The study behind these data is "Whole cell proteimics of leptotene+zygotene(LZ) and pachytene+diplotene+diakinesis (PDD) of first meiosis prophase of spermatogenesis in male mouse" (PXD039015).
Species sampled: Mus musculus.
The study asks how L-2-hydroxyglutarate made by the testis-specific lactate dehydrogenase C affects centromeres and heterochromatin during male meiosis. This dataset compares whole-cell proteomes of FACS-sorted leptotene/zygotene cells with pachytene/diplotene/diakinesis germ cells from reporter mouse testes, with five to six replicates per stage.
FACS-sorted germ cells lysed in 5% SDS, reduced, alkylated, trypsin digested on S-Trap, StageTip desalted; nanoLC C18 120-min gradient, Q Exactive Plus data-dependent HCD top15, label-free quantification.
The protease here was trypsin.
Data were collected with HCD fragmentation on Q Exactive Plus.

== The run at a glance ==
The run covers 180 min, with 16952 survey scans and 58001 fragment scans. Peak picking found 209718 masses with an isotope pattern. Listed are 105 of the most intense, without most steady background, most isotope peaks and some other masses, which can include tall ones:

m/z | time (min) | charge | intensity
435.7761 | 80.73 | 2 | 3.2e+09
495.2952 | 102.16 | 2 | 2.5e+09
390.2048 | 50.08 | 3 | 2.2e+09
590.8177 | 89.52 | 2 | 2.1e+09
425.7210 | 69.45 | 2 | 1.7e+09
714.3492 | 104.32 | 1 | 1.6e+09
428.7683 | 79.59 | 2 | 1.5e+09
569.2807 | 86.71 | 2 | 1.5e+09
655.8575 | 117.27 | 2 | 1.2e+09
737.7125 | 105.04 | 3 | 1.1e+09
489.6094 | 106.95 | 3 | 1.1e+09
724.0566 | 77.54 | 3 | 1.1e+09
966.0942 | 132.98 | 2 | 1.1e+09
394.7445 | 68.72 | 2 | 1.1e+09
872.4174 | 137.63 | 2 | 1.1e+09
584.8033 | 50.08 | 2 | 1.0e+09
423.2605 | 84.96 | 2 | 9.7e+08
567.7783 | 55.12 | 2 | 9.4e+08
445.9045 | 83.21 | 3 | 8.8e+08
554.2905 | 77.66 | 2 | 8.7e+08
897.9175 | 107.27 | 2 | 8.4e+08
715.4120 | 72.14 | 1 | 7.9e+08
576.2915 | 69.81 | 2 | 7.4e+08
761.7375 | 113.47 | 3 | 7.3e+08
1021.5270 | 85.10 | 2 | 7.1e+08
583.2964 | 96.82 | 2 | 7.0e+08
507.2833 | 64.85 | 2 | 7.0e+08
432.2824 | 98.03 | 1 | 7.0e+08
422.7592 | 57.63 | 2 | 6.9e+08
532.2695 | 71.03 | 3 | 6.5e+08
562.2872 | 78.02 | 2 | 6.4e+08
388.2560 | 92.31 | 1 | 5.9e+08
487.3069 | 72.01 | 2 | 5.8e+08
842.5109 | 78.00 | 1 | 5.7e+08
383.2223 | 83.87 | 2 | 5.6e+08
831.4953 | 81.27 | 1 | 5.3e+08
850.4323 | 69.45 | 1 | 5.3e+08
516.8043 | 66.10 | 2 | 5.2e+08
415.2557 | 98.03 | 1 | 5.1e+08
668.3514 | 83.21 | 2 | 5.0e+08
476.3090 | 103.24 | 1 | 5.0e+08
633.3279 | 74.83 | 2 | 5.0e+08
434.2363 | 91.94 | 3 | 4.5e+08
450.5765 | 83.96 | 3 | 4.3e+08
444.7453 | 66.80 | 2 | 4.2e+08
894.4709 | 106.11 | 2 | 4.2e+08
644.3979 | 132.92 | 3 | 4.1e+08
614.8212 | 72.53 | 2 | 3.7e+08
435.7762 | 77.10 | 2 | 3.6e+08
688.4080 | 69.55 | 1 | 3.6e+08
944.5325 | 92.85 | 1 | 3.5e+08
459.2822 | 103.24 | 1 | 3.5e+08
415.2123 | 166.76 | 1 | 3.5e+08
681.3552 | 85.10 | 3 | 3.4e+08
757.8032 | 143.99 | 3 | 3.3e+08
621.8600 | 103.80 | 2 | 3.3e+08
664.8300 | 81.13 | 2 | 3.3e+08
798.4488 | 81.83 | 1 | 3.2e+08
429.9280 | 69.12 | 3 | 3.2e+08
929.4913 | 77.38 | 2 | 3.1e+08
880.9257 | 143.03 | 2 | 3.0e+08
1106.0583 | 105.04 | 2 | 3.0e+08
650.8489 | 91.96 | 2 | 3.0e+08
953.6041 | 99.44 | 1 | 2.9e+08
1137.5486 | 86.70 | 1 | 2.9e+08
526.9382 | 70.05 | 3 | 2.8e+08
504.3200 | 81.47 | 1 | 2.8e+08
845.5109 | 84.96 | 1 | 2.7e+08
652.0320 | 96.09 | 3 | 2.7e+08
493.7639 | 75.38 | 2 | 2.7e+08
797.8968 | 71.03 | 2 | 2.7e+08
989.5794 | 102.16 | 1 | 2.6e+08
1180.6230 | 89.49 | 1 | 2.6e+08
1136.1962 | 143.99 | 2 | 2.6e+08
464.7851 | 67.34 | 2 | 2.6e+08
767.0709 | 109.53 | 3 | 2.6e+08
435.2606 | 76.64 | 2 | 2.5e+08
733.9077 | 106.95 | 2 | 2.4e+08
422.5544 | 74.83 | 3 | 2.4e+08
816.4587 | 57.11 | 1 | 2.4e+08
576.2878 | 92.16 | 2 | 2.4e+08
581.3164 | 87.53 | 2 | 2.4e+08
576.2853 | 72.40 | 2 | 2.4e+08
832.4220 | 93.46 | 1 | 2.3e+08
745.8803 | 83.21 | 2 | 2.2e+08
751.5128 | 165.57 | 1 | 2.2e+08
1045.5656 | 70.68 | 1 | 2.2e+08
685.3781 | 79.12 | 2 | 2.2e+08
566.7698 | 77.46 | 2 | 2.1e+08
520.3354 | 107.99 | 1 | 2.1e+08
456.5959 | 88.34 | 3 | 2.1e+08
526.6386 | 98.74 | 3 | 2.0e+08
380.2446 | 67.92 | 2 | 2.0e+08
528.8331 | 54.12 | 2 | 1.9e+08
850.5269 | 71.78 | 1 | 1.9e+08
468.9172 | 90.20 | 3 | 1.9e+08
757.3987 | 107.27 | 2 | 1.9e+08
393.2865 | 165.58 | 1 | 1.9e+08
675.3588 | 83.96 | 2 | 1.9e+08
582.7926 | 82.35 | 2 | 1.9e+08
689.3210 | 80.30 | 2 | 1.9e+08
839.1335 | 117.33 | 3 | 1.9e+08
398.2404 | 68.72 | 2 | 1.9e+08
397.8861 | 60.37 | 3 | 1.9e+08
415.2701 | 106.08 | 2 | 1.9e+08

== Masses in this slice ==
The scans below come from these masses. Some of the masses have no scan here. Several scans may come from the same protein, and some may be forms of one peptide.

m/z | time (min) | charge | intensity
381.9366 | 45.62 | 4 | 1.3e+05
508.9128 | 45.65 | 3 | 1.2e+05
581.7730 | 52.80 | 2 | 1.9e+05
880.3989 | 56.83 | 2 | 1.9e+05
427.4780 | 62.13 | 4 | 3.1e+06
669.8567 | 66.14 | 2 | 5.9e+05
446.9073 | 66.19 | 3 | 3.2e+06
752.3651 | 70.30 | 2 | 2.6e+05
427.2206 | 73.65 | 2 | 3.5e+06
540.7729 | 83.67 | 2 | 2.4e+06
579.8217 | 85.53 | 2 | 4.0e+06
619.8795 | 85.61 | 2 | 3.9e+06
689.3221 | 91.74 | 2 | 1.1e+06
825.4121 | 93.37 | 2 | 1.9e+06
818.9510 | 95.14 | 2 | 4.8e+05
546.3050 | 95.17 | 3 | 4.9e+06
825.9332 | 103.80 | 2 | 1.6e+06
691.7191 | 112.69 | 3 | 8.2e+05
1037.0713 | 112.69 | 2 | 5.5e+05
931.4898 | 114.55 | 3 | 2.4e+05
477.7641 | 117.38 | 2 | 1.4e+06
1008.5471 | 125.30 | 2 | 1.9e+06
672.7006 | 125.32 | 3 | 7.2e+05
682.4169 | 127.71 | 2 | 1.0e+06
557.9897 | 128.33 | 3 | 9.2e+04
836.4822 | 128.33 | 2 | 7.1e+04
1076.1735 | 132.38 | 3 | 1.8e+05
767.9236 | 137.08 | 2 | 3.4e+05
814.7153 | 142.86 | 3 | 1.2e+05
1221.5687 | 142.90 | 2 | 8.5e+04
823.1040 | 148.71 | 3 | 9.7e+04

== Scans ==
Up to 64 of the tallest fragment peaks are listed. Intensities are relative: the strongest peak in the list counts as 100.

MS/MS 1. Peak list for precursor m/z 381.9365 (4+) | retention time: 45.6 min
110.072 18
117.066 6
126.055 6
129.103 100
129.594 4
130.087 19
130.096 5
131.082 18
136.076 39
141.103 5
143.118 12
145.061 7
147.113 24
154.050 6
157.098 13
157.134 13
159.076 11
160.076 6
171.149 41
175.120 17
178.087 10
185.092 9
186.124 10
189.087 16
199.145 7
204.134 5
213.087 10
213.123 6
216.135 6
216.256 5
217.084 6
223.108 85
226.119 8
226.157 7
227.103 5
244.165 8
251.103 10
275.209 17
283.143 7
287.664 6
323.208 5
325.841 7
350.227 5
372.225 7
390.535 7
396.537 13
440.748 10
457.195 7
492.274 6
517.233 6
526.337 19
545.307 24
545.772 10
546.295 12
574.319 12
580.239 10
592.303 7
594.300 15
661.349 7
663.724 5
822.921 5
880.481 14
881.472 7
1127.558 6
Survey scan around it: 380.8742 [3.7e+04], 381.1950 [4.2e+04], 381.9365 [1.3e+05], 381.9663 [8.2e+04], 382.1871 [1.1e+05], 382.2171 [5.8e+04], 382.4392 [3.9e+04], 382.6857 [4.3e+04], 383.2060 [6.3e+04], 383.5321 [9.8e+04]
Peptide: SYSPDGKESPSDKK (prob. 0.99)
From: Matrin-3 (Matr3, Q8K310)
Labelled peaks:
mz,ion
147.113,y1+
275.209,y2+
574.319,y5+
287.664,y5++
661.349,y6+
325.841,y9+++
545.772,y10++
594.300,y11++
396.537,y11+++
251.103,b2+
129.103,y1-H2O+
130.087,y1-NH3+
129.594,y2-NH3++
372.225,y3-H2O+
223.108,a2+
136.076,imm. Y

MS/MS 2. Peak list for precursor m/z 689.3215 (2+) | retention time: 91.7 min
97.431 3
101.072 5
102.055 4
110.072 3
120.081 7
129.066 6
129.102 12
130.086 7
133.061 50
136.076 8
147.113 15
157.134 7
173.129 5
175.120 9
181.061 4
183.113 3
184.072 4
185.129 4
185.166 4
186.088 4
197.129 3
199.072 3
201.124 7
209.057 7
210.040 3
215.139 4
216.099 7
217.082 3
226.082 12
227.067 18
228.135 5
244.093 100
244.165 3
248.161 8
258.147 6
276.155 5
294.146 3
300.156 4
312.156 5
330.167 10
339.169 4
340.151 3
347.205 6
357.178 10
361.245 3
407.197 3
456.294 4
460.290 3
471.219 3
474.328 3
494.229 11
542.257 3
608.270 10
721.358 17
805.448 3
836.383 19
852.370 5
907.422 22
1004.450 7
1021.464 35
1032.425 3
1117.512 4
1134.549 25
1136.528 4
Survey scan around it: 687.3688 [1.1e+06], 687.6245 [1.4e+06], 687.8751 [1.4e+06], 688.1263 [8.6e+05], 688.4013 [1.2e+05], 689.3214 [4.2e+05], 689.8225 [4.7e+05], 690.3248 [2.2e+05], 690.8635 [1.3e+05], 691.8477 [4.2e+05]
Peptide: DQLNADLNSMEK (prob. 0.99)
From: Transforming acidic coiled-coil-containing protein 3 (Tacc3, Q9JJ11)
Labelled peaks:
mz,ion
147.113,y1+
276.155,y2+
407.197,y3+
494.229,y4+
608.270,y5+
721.358,y6+
836.383,y7+
907.422,y8+
1021.464,y9+
1134.549,y10+
244.093,b2+
357.178,b3+
471.219,b4+
542.257,b5+
129.102,y1-H2O+
130.086,y1-NH3+
258.147,y2-H2O+
1117.512,y10-NH3+
226.082,b2-H2O+
227.067,b2-NH3+
339.169,b3-H2O+
340.151,b3-NH3+
216.099,a2+
186.088,NA internal
228.135,LN internal
300.156,ADL internal
101.072,imm. Q
102.055,imm. E

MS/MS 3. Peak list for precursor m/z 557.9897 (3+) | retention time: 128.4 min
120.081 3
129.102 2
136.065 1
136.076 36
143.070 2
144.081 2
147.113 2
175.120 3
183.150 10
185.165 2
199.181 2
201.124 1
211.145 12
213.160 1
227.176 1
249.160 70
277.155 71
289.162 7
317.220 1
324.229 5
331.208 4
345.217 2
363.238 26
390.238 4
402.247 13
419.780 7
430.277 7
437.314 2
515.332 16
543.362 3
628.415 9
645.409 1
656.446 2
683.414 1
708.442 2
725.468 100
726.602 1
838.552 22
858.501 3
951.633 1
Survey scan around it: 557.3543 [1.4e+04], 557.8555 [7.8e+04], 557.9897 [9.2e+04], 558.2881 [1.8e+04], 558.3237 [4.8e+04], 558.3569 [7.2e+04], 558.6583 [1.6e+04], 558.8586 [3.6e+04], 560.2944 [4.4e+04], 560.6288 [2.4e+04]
Peptide: IVQTQLMSDLLVGVR (prob. 0.90)
From: tRNA (32-2'-O)-methyltransferase regulator THADA (Thada, A8C756)
Labelled peaks:
mz,ion
175.120,y1+
331.208,y3+
430.277,y4+
543.362,y5+
656.446,y6+
858.501,y8+
213.160,b2+
683.414,b6+
185.165,a2+
Looks chimeric with: YLLPLILGGR, 2+, precursor 557.86. Ions: b2+ 277.155, y3+ 289.162, b3+ 390.238, y4+ 402.247, y5+ 515.332, y6+ 628.415, y7+ 725.468, y8+ 838.552, y9+ 951.633

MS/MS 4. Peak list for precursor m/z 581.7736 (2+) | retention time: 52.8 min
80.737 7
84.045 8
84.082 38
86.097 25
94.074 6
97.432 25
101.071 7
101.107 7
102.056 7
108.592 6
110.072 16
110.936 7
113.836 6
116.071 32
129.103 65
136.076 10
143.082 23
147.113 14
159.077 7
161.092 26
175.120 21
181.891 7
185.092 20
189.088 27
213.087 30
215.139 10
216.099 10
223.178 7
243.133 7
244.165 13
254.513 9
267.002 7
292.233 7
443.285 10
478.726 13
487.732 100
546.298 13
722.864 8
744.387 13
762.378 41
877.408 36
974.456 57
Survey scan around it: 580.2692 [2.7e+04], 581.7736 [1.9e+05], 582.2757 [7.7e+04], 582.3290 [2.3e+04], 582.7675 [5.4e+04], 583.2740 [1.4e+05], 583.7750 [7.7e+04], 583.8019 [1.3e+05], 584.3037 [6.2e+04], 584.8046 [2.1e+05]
Peptide: STPDSENGSIR (prob. 0.99)
From: tRNA (32-2'-O)-methyltransferase regulator THADA (Thada, A8C756)
Labelled peaks:
mz,ion
175.120,y1+
546.298,y5+
762.378,y7+
877.408,y8+
974.456,y9+
487.732,y9++
189.088,b2+
478.726,y9-H2O++
161.092,a2+
185.092,PD-CO internal
213.087,PD internal
84.045,imm. E-H2O
86.097,imm. L/I
102.056,imm. E

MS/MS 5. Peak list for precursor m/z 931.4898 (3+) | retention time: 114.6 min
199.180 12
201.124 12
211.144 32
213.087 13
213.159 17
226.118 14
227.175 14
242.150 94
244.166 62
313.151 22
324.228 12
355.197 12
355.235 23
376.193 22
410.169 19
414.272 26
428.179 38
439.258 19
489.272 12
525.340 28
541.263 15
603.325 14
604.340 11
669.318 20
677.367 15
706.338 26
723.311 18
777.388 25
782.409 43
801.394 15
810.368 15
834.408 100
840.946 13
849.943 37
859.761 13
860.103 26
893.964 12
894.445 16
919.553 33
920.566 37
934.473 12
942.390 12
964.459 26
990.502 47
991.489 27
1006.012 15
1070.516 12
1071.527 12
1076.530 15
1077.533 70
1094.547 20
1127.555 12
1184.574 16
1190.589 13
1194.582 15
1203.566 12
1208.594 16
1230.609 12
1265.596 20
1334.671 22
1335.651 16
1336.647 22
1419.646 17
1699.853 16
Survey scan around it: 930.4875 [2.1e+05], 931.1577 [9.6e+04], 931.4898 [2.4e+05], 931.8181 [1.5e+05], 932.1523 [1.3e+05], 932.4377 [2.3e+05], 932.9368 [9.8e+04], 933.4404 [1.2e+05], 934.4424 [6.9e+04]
Peptide: IQIPDSQPQSPGPLGSLSGVGSSGGLSNR (prob. 0.90)
From: WD repeat-containing protein 81 (Wdr81, Q5ND34)
Labelled peaks:
mz,ion
376.193,y3+
489.272,y4+
603.325,y6+
777.388,y8+
834.408,y9+
990.502,y11+
1077.533,y12+
1334.671,y15+
849.943,y19++
1006.012,y22++
242.150,b2+
355.235,b3+
782.409,b7+
1094.547,b10+
840.946,y19-H2O++
1076.530,b10-H2O+
1230.609,b12-H2O+
201.124,SL internal
211.144,IP internal
213.087,PD internal
226.118,QP internal
313.151,SQP internal
355.197,PLGS internal
428.179,PDSQ internal

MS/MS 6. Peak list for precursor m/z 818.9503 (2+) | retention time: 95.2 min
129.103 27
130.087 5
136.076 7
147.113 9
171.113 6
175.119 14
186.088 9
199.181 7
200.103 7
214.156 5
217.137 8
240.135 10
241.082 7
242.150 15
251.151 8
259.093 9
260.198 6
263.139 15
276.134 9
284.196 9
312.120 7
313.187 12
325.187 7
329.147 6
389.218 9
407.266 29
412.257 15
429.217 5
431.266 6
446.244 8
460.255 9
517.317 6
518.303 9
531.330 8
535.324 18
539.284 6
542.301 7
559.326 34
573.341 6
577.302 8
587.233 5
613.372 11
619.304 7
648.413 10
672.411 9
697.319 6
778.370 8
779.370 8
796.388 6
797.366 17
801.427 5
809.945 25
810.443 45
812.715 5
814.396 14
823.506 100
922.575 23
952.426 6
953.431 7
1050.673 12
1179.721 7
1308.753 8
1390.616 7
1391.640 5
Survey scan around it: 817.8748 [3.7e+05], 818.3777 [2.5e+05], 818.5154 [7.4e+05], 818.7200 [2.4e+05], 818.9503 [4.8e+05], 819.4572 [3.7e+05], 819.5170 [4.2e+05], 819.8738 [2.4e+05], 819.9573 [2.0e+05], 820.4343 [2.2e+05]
Peptide: QAEEEKVPLPELVR (prob. 0.99)
From: Ubiquitin carboxyl-terminal hydrolase 5 (Usp5, P56399)
Labelled peaks:
mz,ion
175.119,y1+
613.372,y5+
823.506,y7+
412.257,y7++
922.575,y8+
1050.673,y9+
1179.721,y10+
1308.753,y11+
200.103,b2+
329.147,b3+
587.233,b5+
814.396,b7+
312.120,b3-NH3+
697.319,b6-H2O+
796.388,b7-H2O+
797.366,b7-NH3+
809.945,precursor-H2O++
810.443,precursor-NH3++
241.082,EE-H2O internal
259.093,EE internal
407.266,VPLP internal

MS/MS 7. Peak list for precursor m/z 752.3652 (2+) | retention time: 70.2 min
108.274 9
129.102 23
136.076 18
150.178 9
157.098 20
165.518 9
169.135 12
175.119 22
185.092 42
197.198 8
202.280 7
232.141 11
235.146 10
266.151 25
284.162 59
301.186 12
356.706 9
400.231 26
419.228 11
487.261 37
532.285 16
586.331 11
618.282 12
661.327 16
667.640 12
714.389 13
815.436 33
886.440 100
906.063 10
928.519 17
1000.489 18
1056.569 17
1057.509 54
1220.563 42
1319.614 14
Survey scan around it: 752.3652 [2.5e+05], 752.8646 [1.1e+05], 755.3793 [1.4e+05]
Peptide: SPVYGNPQETAQGR (prob. 0.99)
From: Sorting nexin 25 (Snx25, E9Q1K0)
Labelled peaks:
mz,ion
175.119,y1+
232.141,y2+
532.285,y5+
661.327,y6+
886.440,y8+
1000.489,y9+
1057.509,y10+
1220.563,y11+
185.092,b2+
284.162,b3+
618.282,b6+
266.151,b3-H2O+
157.098,a2+
136.076,imm. Y

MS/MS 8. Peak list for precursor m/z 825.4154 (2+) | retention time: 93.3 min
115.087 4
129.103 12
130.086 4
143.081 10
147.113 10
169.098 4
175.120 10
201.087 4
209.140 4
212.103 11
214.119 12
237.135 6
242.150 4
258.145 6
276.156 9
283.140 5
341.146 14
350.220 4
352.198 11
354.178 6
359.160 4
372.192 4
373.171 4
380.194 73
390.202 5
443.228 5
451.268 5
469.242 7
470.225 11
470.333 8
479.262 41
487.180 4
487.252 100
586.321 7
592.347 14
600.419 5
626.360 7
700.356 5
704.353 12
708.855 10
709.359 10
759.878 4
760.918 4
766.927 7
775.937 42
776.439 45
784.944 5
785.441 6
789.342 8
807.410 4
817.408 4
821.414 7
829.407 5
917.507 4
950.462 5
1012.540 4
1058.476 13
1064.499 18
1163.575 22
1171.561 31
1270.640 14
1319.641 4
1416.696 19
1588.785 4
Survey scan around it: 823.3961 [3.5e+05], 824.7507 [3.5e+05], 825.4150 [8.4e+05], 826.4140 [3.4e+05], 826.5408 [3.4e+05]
Peptide: (ac)-SLHVLNDENVPNEK (prob. 0.99)
From: Transforming acidic coiled-coil-containing protein 3 (Tacc3, Q9JJ11)
Labelled peaks:
mz,ion
147.113,y1+
276.156,y2+
390.202,y3+
487.252,y4+
586.321,y5+
700.356,y6+
829.407,y7+
1058.476,y9+
1171.561,y10+
1270.640,y11+
704.353,y12++
380.194,b3+
479.262,b4+
592.347,b5+
821.414,b7+
950.462,b8+
1064.499,b9+
1163.575,b10+
129.103,y1-H2O+
130.086,y1-NH3+
258.145,y2-H2O+
372.192,y3-H2O+
373.171,y3-NH3+
469.242,y4-H2O+
470.225,y4-NH3+
352.198,a3+
451.268,a4+
209.140,HV-CO internal
212.103,PN internal
214.119,NV internal
237.135,HV internal
341.146,PNE internal
350.220,LHV internal

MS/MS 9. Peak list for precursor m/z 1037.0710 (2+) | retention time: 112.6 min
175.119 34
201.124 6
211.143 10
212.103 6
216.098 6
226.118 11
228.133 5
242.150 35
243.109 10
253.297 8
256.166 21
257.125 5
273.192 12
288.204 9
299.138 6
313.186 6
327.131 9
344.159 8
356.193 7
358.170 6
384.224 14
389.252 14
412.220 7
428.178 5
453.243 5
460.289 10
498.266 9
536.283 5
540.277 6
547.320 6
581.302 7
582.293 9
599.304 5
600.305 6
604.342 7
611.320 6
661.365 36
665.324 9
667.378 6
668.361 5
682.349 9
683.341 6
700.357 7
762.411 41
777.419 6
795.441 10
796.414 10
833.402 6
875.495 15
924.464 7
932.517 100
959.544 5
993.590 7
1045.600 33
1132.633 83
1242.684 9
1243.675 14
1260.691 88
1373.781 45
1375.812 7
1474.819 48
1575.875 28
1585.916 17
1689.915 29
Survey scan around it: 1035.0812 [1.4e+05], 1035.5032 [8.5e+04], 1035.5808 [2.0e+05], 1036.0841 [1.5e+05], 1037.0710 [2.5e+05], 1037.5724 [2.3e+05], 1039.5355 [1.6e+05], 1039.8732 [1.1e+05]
Peptide: AALQNTTLQSLGLTGGSATIR (prob. 0.99)
From: Tether containing UBX domain for GLUT4 (Aspscr1, Q8VBT9)
Labelled peaks:
mz,ion
175.119,y1+
288.204,y2+
389.252,y3+
460.289,y4+
547.320,y5+
604.342,y6+
661.365,y7+
762.411,y8+
875.495,y9+
932.517,y10+
1045.600,y11+
1132.633,y12+
1260.691,y13+
1373.781,y14+
1474.819,y15+
1575.875,y16+
1689.915,y17+
256.166,b3+
384.224,b4+
498.266,b5+
700.357,b7+
1242.684,y13-H2O+
1243.675,y13-NH3+
581.302,b6-H2O+
582.293,b6-NH3+
682.349,b7-H2O+
683.341,b7-NH3+
795.441,b8-H2O+
796.414,b8-NH3+
201.124,SL internal
216.098,NT internal
242.150,LQ internal
243.109,QN internal
313.186,ALQ internal
344.159,QNT internal
356.193,LQN internal

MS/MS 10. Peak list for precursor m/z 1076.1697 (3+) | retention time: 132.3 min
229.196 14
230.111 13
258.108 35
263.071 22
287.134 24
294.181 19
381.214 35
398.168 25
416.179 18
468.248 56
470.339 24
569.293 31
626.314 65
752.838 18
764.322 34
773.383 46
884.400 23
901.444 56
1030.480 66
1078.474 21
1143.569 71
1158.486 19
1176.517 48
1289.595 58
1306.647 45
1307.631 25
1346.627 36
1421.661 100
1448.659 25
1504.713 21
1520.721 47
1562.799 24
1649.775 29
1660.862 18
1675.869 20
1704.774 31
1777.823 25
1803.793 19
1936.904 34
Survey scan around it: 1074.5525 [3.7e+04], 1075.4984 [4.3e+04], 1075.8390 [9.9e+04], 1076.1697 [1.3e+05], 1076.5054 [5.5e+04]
Peptide: EESFRDPSEVLGTGAEVDYLEQFGTSSFK via the M+2 peak (prob. 0.99)
From: Transforming acidic coiled-coil-containing protein 3 (Tacc3, Q9JJ11)
Labelled peaks:
mz,ion
294.181,y2+
381.214,y3+
468.248,y4+
569.293,y5+
626.314,y6+
773.383,y7+
901.444,y8+
1030.480,y9+
1143.569,y10+
1306.647,y11+
1421.661,y12+
1520.721,y13+
1649.775,y14+
1777.823,y16+
764.322,b6+
1176.517,b10+
1289.595,b11+
1346.627,b12+
1504.713,b14+
752.838,b14++
1704.774,b16+
884.400,y8-NH3+
1158.486,b10-H2O+
258.108,EQ internal
287.134,GTGA internal

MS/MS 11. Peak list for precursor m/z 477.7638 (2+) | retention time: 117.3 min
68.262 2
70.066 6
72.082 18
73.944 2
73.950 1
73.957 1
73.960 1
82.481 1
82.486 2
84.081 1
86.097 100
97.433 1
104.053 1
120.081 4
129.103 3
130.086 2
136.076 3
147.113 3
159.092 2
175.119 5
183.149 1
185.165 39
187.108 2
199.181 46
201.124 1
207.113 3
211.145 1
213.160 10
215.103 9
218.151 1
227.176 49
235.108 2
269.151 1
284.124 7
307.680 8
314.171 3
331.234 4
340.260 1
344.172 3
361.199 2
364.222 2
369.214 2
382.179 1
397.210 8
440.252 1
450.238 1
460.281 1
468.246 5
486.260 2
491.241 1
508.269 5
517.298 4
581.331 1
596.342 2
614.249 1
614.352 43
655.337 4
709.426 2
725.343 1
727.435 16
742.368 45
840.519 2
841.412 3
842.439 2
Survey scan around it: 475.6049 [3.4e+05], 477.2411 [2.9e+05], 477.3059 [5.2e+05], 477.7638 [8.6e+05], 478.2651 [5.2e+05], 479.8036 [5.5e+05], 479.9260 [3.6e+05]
Peptide: LVSFFWR (prob. 0.99)
From: RNA helicase Mov10l1 (Mov10l1, D3YWG8)
Labelled peaks:
mz,ion
175.119,y1+
361.199,y2+
508.269,y3+
655.337,y4+
742.368,y5+
213.160,b2+
344.172,y2-NH3+
491.241,y3-NH3+
725.343,y5-NH3+
185.165,a2+
187.108,VS internal
207.113,SF-CO internal
235.108,SF internal
382.179,SFF internal
72.082,imm. V
86.097,imm. L/I
120.081,imm. F
159.092,imm. W

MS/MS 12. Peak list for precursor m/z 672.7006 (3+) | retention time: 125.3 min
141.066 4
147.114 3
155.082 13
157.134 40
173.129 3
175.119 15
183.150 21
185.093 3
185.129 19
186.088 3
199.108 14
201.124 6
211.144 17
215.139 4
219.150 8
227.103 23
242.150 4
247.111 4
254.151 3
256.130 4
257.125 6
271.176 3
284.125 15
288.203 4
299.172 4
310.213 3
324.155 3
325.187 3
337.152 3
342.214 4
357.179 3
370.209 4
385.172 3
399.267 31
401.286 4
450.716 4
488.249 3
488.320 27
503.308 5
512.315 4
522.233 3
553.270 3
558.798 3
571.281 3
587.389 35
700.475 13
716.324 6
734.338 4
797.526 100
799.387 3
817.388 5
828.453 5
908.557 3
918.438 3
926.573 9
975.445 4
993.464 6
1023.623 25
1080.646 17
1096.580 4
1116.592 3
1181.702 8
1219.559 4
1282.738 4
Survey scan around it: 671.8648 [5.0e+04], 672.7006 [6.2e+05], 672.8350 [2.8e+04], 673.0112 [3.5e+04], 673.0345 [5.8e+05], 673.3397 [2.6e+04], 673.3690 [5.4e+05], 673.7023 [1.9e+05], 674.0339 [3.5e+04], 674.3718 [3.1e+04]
Peptide: ALGGASGGYTTGPEPLVSLLR (prob. 0.99)
From: 2-amino-3-ketobutyrate coenzyme A ligase, mitochondrial (Gcat, O88986)
Labelled peaks:
mz,ion
175.119,y1+
288.203,y2+
401.286,y3+
488.320,y4+
587.389,y5+
700.475,y6+
797.526,y7+
399.267,y7++
926.573,y8+
1023.623,y9+
512.315,y9++
1080.646,y10+
1181.702,y11+
1282.738,y12+
185.129,b2+
242.150,b3+
299.172,b4+
370.209,b5+
571.281,b8+
993.464,b12+
1219.559,b14+
271.176,y2-NH3+
908.557,y8-H2O+
503.308,y9-H2O++
553.270,b8-H2O+
817.388,b10-H2O+
918.438,b11-H2O+
157.134,a2+
342.214,a5+
155.082,GP internal
173.129,SL-CO internal
183.150,PL-CO internal
186.088,GGA internal
199.108,PE-CO internal
201.124,SL internal
211.144,PL internal
227.103,PE internal
256.130,TGP internal
284.125,GPE internal
310.213,PLV internal
324.155,PEP internal
357.179,TTGP internal
385.172,TGPE internal

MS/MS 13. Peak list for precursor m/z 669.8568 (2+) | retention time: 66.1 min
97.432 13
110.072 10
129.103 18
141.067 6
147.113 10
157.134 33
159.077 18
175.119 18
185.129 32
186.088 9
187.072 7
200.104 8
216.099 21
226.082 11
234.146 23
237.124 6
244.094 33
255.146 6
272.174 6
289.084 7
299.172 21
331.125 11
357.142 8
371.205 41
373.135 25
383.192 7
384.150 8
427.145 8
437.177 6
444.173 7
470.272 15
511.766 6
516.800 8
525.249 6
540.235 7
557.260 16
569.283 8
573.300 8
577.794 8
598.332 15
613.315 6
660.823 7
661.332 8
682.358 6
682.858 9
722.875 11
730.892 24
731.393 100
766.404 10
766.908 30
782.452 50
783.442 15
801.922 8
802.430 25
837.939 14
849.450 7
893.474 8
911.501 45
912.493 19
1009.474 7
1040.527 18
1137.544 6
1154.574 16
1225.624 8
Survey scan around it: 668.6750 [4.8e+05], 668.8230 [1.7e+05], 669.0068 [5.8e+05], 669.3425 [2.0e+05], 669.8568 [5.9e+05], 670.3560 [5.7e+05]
Peptide: LANEEIAQVHSK (prob. 0.99)
From: Transforming acidic coiled-coil-containing protein 3 (Tacc3, Q9JJ11)
Labelled peaks:
mz,ion
147.113,y1+
234.146,y2+
371.205,y3+
470.272,y4+
598.332,y5+
782.452,y7+
911.501,y8+
1040.527,y9+
1154.574,y10+
577.794,y10++
1225.624,y11+
613.315,y11++
185.129,b2+
299.172,b3+
557.260,b5+
129.103,y1-H2O+
893.474,y8-H2O+
511.766,y9-H2O++
1137.544,y10-NH3+
569.283,y10-NH3++
540.235,b5-NH3+
157.134,a2+
186.088,AN internal
200.104,AQ internal
216.099,NE-CO internal
226.082,NE-H2O internal
244.094,NE internal
373.135,NEE internal
444.173,ANEE internal
110.072,imm. H

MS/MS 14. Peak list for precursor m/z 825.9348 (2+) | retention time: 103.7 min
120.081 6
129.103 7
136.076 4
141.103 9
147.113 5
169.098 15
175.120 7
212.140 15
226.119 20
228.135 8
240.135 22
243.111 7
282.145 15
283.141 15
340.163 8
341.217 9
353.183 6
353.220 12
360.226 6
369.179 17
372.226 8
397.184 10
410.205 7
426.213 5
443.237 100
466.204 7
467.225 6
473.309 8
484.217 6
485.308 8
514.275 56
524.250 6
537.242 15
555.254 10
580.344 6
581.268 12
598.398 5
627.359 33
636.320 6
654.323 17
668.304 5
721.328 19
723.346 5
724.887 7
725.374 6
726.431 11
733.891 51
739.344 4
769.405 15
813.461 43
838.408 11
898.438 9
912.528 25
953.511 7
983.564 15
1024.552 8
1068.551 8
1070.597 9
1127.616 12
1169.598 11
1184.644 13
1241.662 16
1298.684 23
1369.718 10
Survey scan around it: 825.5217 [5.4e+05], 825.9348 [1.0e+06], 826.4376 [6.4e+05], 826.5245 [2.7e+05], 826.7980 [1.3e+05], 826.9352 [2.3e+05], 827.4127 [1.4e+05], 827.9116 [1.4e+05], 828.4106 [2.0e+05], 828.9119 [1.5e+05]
Peptide: (ac)-AAPAGGGGSAVSVLAPNGR (prob. 0.99)
From: Tether containing UBX domain for GLUT4 (Aspscr1, Q8VBT9)
Labelled peaks:
mz,ion
175.120,y1+
443.237,y4+
514.275,y5+
627.359,y6+
726.431,y7+
813.461,y8+
912.528,y9+
983.564,y10+
1070.597,y11+
1127.616,y12+
1184.644,y13+
1241.662,y14+
1298.684,y15+
1369.718,y16+
733.891,y17++
769.405,y18++
282.145,b3+
353.183,b4+
410.205,b5+
467.225,b6+
524.250,b7+
581.268,b8+
668.304,b9+
739.344,b10+
838.408,b11+
426.213,y4-NH3+
724.887,y17-H2O++
725.374,y17-NH3++
721.328,b10-H2O+
141.103,AP-CO internal
169.098,AP internal
226.119,PAG internal
240.135,APA internal
243.111,AGGG internal
283.141,APN internal
340.163,APNG internal
397.184,PAGGGG internal

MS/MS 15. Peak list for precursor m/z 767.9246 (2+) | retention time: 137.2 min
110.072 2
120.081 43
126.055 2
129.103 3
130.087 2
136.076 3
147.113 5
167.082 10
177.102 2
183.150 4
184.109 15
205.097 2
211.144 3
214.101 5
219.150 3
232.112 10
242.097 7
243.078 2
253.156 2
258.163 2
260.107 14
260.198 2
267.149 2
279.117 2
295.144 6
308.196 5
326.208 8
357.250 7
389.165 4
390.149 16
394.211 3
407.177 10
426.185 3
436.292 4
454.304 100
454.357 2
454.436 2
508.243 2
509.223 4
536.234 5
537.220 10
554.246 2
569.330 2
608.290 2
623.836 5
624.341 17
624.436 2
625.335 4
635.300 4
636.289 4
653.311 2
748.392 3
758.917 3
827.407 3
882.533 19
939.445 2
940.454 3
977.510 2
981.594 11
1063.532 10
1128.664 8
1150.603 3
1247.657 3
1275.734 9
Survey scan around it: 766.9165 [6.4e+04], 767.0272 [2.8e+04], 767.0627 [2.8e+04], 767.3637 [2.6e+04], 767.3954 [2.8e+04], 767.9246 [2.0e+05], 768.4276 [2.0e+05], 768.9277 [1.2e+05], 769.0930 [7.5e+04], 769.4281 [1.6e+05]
Peptide: QMFFVISLDPPIK (prob. 0.99)
From: FACT complex subunit SSRP1 (Ssrp1, Q08943)
Labelled peaks:
mz,ion
147.113,y1+
260.198,y2+
357.250,y3+
454.304,y4+
569.330,y5+
882.533,y8+
981.594,y9+
1128.664,y10+
1275.734,y11+
260.107,b2+
407.177,b3+
554.246,b4+
653.311,b5+
129.103,y1-H2O+
130.087,y1-NH3+
436.292,y4-H2O+
242.097,b2-H2O+
243.078,b2-NH3+
389.165,b3-H2O+
390.149,b3-NH3+
536.234,b4-H2O+
537.220,b4-NH3+
635.300,b5-H2O+
636.289,b5-NH3+
748.392,b6-H2O+
1063.532,b9-H2O+
232.112,a2+
758.917,precursor-H2O++
183.150,PI-CO internal
211.144,PI internal
267.149,FF-CO internal
279.117,MF internal
295.144,FF internal
308.196,PPI internal
394.211,FFV internal
426.185,MFF internal
120.081,imm. F

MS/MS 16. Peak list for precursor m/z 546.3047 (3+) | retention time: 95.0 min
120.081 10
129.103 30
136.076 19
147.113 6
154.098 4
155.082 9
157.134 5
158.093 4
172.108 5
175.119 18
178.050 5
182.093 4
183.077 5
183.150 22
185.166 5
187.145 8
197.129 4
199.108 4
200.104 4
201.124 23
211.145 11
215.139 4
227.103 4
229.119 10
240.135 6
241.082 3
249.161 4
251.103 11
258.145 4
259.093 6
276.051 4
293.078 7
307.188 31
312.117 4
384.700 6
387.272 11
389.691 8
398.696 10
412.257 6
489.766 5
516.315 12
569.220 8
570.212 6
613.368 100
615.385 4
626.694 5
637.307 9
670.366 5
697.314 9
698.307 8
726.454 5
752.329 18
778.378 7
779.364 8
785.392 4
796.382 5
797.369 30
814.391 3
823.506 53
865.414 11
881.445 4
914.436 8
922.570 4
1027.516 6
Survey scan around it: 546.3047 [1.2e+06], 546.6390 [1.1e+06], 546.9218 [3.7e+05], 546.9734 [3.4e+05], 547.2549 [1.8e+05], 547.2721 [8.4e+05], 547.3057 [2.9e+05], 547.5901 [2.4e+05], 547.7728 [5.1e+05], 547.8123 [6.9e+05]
The same neutral mass as scan 6, at another charge and at about the same time. The peaks in common include scan 6's b2+, b7+, y1+, y5+, y7+, y7++ and y8+.
Peptide: QAEEEKVPLPELVR (prob. 0.99)
From: Ubiquitin carboxyl-terminal hydrolase 5 (Usp5, P56399)
Labelled peaks:
mz,ion
175.119,y1+
387.272,y3+
516.315,y4+
613.368,y5+
307.188,y5++
726.454,y6+
823.506,y7+
412.257,y7++
922.570,y8+
200.104,b2+
814.391,b7+
158.093,y1-NH3+
182.093,b2-H2O+
183.077,b2-NH3+
312.117,b3-NH3+
569.220,b5-H2O+
697.314,b6-H2O+
698.307,b6-NH3+
796.382,b7-H2O+
797.369,b7-NH3+
398.696,b7-H2O++
172.108,a2+
183.150,PL-CO internal
197.129,VP internal
199.108,PE-CO internal
211.145,PL internal
227.103,PE internal
240.135,EK-H2O internal
241.082,EE-H2O internal
258.145,EK internal
259.093,EE internal

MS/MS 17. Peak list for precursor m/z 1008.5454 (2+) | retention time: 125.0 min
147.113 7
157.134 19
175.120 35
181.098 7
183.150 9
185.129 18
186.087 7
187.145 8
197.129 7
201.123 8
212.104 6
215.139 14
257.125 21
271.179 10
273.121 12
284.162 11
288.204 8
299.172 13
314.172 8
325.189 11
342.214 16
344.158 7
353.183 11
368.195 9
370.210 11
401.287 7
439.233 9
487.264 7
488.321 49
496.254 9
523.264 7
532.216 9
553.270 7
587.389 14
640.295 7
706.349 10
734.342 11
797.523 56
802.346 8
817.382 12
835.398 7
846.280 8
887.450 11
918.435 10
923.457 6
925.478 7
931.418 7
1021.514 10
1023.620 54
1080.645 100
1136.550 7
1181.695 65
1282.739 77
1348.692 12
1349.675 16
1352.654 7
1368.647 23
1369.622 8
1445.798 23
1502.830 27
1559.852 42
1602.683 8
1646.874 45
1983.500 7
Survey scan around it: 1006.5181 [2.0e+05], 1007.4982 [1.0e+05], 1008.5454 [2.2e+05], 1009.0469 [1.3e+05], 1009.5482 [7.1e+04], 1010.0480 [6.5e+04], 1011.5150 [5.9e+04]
Same neutral mass as scan 12, in a different charge state and at about the same time. Recurring here: that scan's y3+, y4+, y5+, y7+, y9+, y10+, y11+ and y12+.
Peptide: ALGGASGGYTTGPEPLVSLLR (prob. 0.99)
From: 2-amino-3-ketobutyrate coenzyme A ligase, mitochondrial (Gcat, O88986)
Labelled peaks:
mz,ion
175.120,y1+
288.204,y2+
401.287,y3+
488.321,y4+
587.389,y5+
797.523,y7+
1023.620,y9+
1080.645,y10+
1181.695,y11+
1282.739,y12+
1445.798,y13+
1502.830,y14+
1559.852,y15+
1646.874,y16+
185.129,b2+
299.172,b4+
370.210,b5+
734.342,b9+
835.398,b10+
271.179,y2-NH3+
439.233,b6-H2O+
496.254,b7-H2O+
553.270,b8-H2O+
817.382,b10-H2O+
918.435,b11-H2O+
157.134,a2+
342.214,a5+
706.349,a9+
186.087,GGA internal
201.123,SL internal
273.121,GGAS internal

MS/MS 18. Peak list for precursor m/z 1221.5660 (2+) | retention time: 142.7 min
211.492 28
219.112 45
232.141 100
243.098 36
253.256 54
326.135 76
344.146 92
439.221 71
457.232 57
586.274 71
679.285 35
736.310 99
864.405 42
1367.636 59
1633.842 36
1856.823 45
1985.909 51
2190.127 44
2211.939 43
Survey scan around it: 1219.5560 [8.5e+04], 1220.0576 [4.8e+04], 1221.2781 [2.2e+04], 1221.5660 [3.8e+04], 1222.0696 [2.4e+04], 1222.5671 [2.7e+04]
Peptide: (ac)-AETLEFNDIFQEVKGSMNDGR (prob. 0.90)
From: FACT complex subunit SSRP1 (Ssrp1, Q08943)
Labelled peaks:
mz,ion
232.141,y2+
679.285,y6+
736.310,y7+
864.405,y8+
1367.636,y12+
1985.909,y17+
243.098,b2+
344.146,b3+
457.232,b4+
586.274,b5+
326.135,b3-H2O+
439.221,b4-H2O+

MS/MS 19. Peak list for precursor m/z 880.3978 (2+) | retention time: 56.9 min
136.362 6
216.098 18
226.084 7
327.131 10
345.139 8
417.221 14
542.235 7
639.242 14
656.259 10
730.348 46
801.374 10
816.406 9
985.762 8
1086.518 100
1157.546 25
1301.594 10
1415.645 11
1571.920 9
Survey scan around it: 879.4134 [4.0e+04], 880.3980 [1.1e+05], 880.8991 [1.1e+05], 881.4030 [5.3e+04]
Peptide: NTENGSAPSTAPTDQNR (prob. 0.99)
From: E3 ubiquitin-protein ligase RNF126 (Rnf126, Q91YL2)
Labelled peaks:
mz,ion
417.221,y3+
730.348,y6+
801.374,y7+
1086.518,y10+
1157.546,y11+
1301.594,y13+
1415.645,y14+
216.098,b2+
345.139,b3+
327.131,b3-H2O+
656.259,b7-H2O+

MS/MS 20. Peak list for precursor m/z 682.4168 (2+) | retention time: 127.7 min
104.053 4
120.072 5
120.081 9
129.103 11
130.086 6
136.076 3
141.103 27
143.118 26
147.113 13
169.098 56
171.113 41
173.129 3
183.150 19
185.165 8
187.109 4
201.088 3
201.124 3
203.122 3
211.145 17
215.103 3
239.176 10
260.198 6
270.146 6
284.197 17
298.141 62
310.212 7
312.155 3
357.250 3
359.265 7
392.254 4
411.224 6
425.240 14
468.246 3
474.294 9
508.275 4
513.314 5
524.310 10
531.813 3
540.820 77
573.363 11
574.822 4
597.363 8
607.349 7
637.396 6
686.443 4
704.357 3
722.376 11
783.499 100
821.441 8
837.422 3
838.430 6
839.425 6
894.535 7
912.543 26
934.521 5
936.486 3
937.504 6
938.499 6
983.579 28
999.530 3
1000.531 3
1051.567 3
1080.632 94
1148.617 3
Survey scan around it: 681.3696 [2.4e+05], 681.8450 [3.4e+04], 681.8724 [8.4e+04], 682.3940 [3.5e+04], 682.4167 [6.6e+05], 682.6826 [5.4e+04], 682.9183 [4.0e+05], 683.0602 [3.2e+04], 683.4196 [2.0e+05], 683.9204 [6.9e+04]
Peptide: GLLPAEPIVDVLK (prob. 0.99)
From: Transforming acidic coiled-coil-containing protein 3 (Tacc3, Q9JJ11)
Labelled peaks:
mz,ion
147.113,y1+
260.198,y2+
359.265,y3+
474.294,y4+
573.363,y5+
686.443,y6+
783.499,y7+
392.254,y7++
912.543,y8+
983.579,y9+
1080.632,y10+
540.820,y10++
597.363,y11++
171.113,b2+
284.197,b3+
129.103,y1-H2O+
130.086,y1-NH3+
894.535,y8-H2O+
531.813,y10-H2O++
143.118,a2+
141.103,PA-CO internal
169.098,PA internal
183.150,LP-CO internal
187.109,VD-CO internal
201.088,AE internal
211.145,LP internal
215.103,VD internal
298.141,PAE internal
310.212,PIV internal
411.224,LPAE internal
425.240,PIVD internal
508.275,PAEPI internal
524.310,PIVDV internal
607.349,PAEPIV internal
637.396,PIVDVL internal

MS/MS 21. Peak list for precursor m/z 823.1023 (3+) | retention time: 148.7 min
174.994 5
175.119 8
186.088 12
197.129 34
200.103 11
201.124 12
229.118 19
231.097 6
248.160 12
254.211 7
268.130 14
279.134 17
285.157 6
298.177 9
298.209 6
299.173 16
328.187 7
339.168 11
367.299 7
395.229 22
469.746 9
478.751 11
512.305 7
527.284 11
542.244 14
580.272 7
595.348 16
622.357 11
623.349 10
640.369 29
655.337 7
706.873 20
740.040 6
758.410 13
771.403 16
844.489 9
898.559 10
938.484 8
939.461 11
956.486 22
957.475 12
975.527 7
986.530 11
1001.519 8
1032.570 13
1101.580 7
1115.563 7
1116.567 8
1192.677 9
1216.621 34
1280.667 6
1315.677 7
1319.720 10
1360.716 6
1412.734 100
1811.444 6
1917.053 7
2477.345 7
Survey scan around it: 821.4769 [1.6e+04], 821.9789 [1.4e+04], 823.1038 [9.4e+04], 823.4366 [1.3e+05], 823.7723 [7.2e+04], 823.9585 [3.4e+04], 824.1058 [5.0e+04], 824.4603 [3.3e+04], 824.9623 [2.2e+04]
Peptide: QAVIDLMQGVPVTEDLYSIFTK (prob. 0.99)
From: Phosphatidylinositide phosphatase SAC2 (Inpp5f, Q8CDA1)
Labelled peaks:
mz,ion
248.160,y2+
395.229,y3+
595.348,y5+
298.177,y5++
758.410,y6+
986.530,y8+
1115.563,y9+
1216.621,y10+
1315.677,y11+
1412.734,y12+
706.873,y12++
200.103,b2+
299.173,b3+
527.284,b5+
640.369,b6+
771.403,b7+
956.486,b9+
622.357,b6-H2O+
623.349,b6-NH3+
938.484,b9-H2O+
939.461,b9-NH3+
186.088,QG internal
197.129,VP internal
201.124,VT internal
231.097,TE internal
285.157,QGV internal
542.244,PVTED internal
1116.567,y9+ isotope
Looks chimeric with: DLVSSLTSGLLTIGDR, 2+, precursor 823.96. Ions: y1+ 175.119, b2+ 229.118, b3+ 328.187, y8+ 844.489, y10+ 1032.570, y13+ 1319.720

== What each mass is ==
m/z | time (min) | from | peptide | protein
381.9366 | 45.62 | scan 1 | SYSPDGKESPSDKK | Matr3
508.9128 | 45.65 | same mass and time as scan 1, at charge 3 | SYSPDGKESPSDKK | Matr3
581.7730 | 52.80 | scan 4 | STPDSENGSIR | Thada
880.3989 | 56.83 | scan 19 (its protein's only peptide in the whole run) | NTENGSAPSTAPTDQNR | Rnf126 (rests on one peptide)
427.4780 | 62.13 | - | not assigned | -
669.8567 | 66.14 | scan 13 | LANEEIAQVHSK | Tacc3
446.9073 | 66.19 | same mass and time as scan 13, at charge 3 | LANEEIAQVHSK | Tacc3
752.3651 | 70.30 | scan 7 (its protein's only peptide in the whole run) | SPVYGNPQETAQGR | Snx25 (rests on one peptide)
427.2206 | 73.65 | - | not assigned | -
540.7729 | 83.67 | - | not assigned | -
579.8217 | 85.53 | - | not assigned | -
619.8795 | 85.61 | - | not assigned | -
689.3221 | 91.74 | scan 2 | DQLNADLNSMEK | Tacc3
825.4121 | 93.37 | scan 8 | (ac)-SLHVLNDENVPNEK | Tacc3
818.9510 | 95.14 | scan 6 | QAEEEKVPLPELVR | Usp5
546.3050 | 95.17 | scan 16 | QAEEEKVPLPELVR | Usp5
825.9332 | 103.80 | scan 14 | (ac)-AAPAGGGGSAVSVLAPNGR | Aspscr1
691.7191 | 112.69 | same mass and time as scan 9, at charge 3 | AALQNTTLQSLGLTGGSATIR | Aspscr1
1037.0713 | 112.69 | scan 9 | AALQNTTLQSLGLTGGSATIR | Aspscr1
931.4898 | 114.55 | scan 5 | IQIPDSQPQSPGPLGSLSGVGSSGGLSNR | Wdr81
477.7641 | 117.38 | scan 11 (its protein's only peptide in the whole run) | LVSFFWR | Mov10l1 (rests on one peptide)
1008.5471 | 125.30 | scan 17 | ALGGASGGYTTGPEPLVSLLR | Gcat
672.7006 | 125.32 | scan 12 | ALGGASGGYTTGPEPLVSLLR | Gcat
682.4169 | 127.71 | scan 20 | GLLPAEPIVDVLK | Tacc3
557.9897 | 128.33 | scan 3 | IVQTQLMSDLLVGVR | Thada
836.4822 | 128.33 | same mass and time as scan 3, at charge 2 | IVQTQLMSDLLVGVR | Thada
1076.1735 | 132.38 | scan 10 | EESFRDPSEVLGTGAEVDYLEQFGTSSFK via the M+2 peak | Tacc3
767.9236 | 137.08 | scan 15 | QMFFVISLDPPIK | Ssrp1
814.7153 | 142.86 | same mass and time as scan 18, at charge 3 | (ac)-AETLEFNDIFQEVKGSMNDGR | Ssrp1
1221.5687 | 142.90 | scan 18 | (ac)-AETLEFNDIFQEVKGSMNDGR | Ssrp1
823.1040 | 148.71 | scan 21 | QAVIDLMQGVPVTEDLYSIFTK | Inpp5f

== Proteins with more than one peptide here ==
- Scans 2, 8, 10, 13 and 20: 5 peptides of Transforming acidic coiled-coil-containing protein 3 (Tacc3, Q9JJ11). These scans cover residues 2-15, 311-339, 416-428, 502-513 and 570-581 of its 631 residues.
- Scans 3 and 4: 2 peptides of tRNA (32-2'-O)-methyltransferase regulator THADA (Thada, A8C756). These scans cover residues 185-199 and 699-709 of its 1938 residues.
- Scans 9 and 14: 2 peptides of Tether containing UBX domain for GLUT4 (Aspscr1, Q8VBT9). These scans cover residues 2-20 and 149-169 of its 550 residues.
- Scans 15 and 18: 2 peptides of FACT complex subunit SSRP1 (Ssrp1, Q08943). These scans cover residues 2-22 and 252-264 of its 708 residues.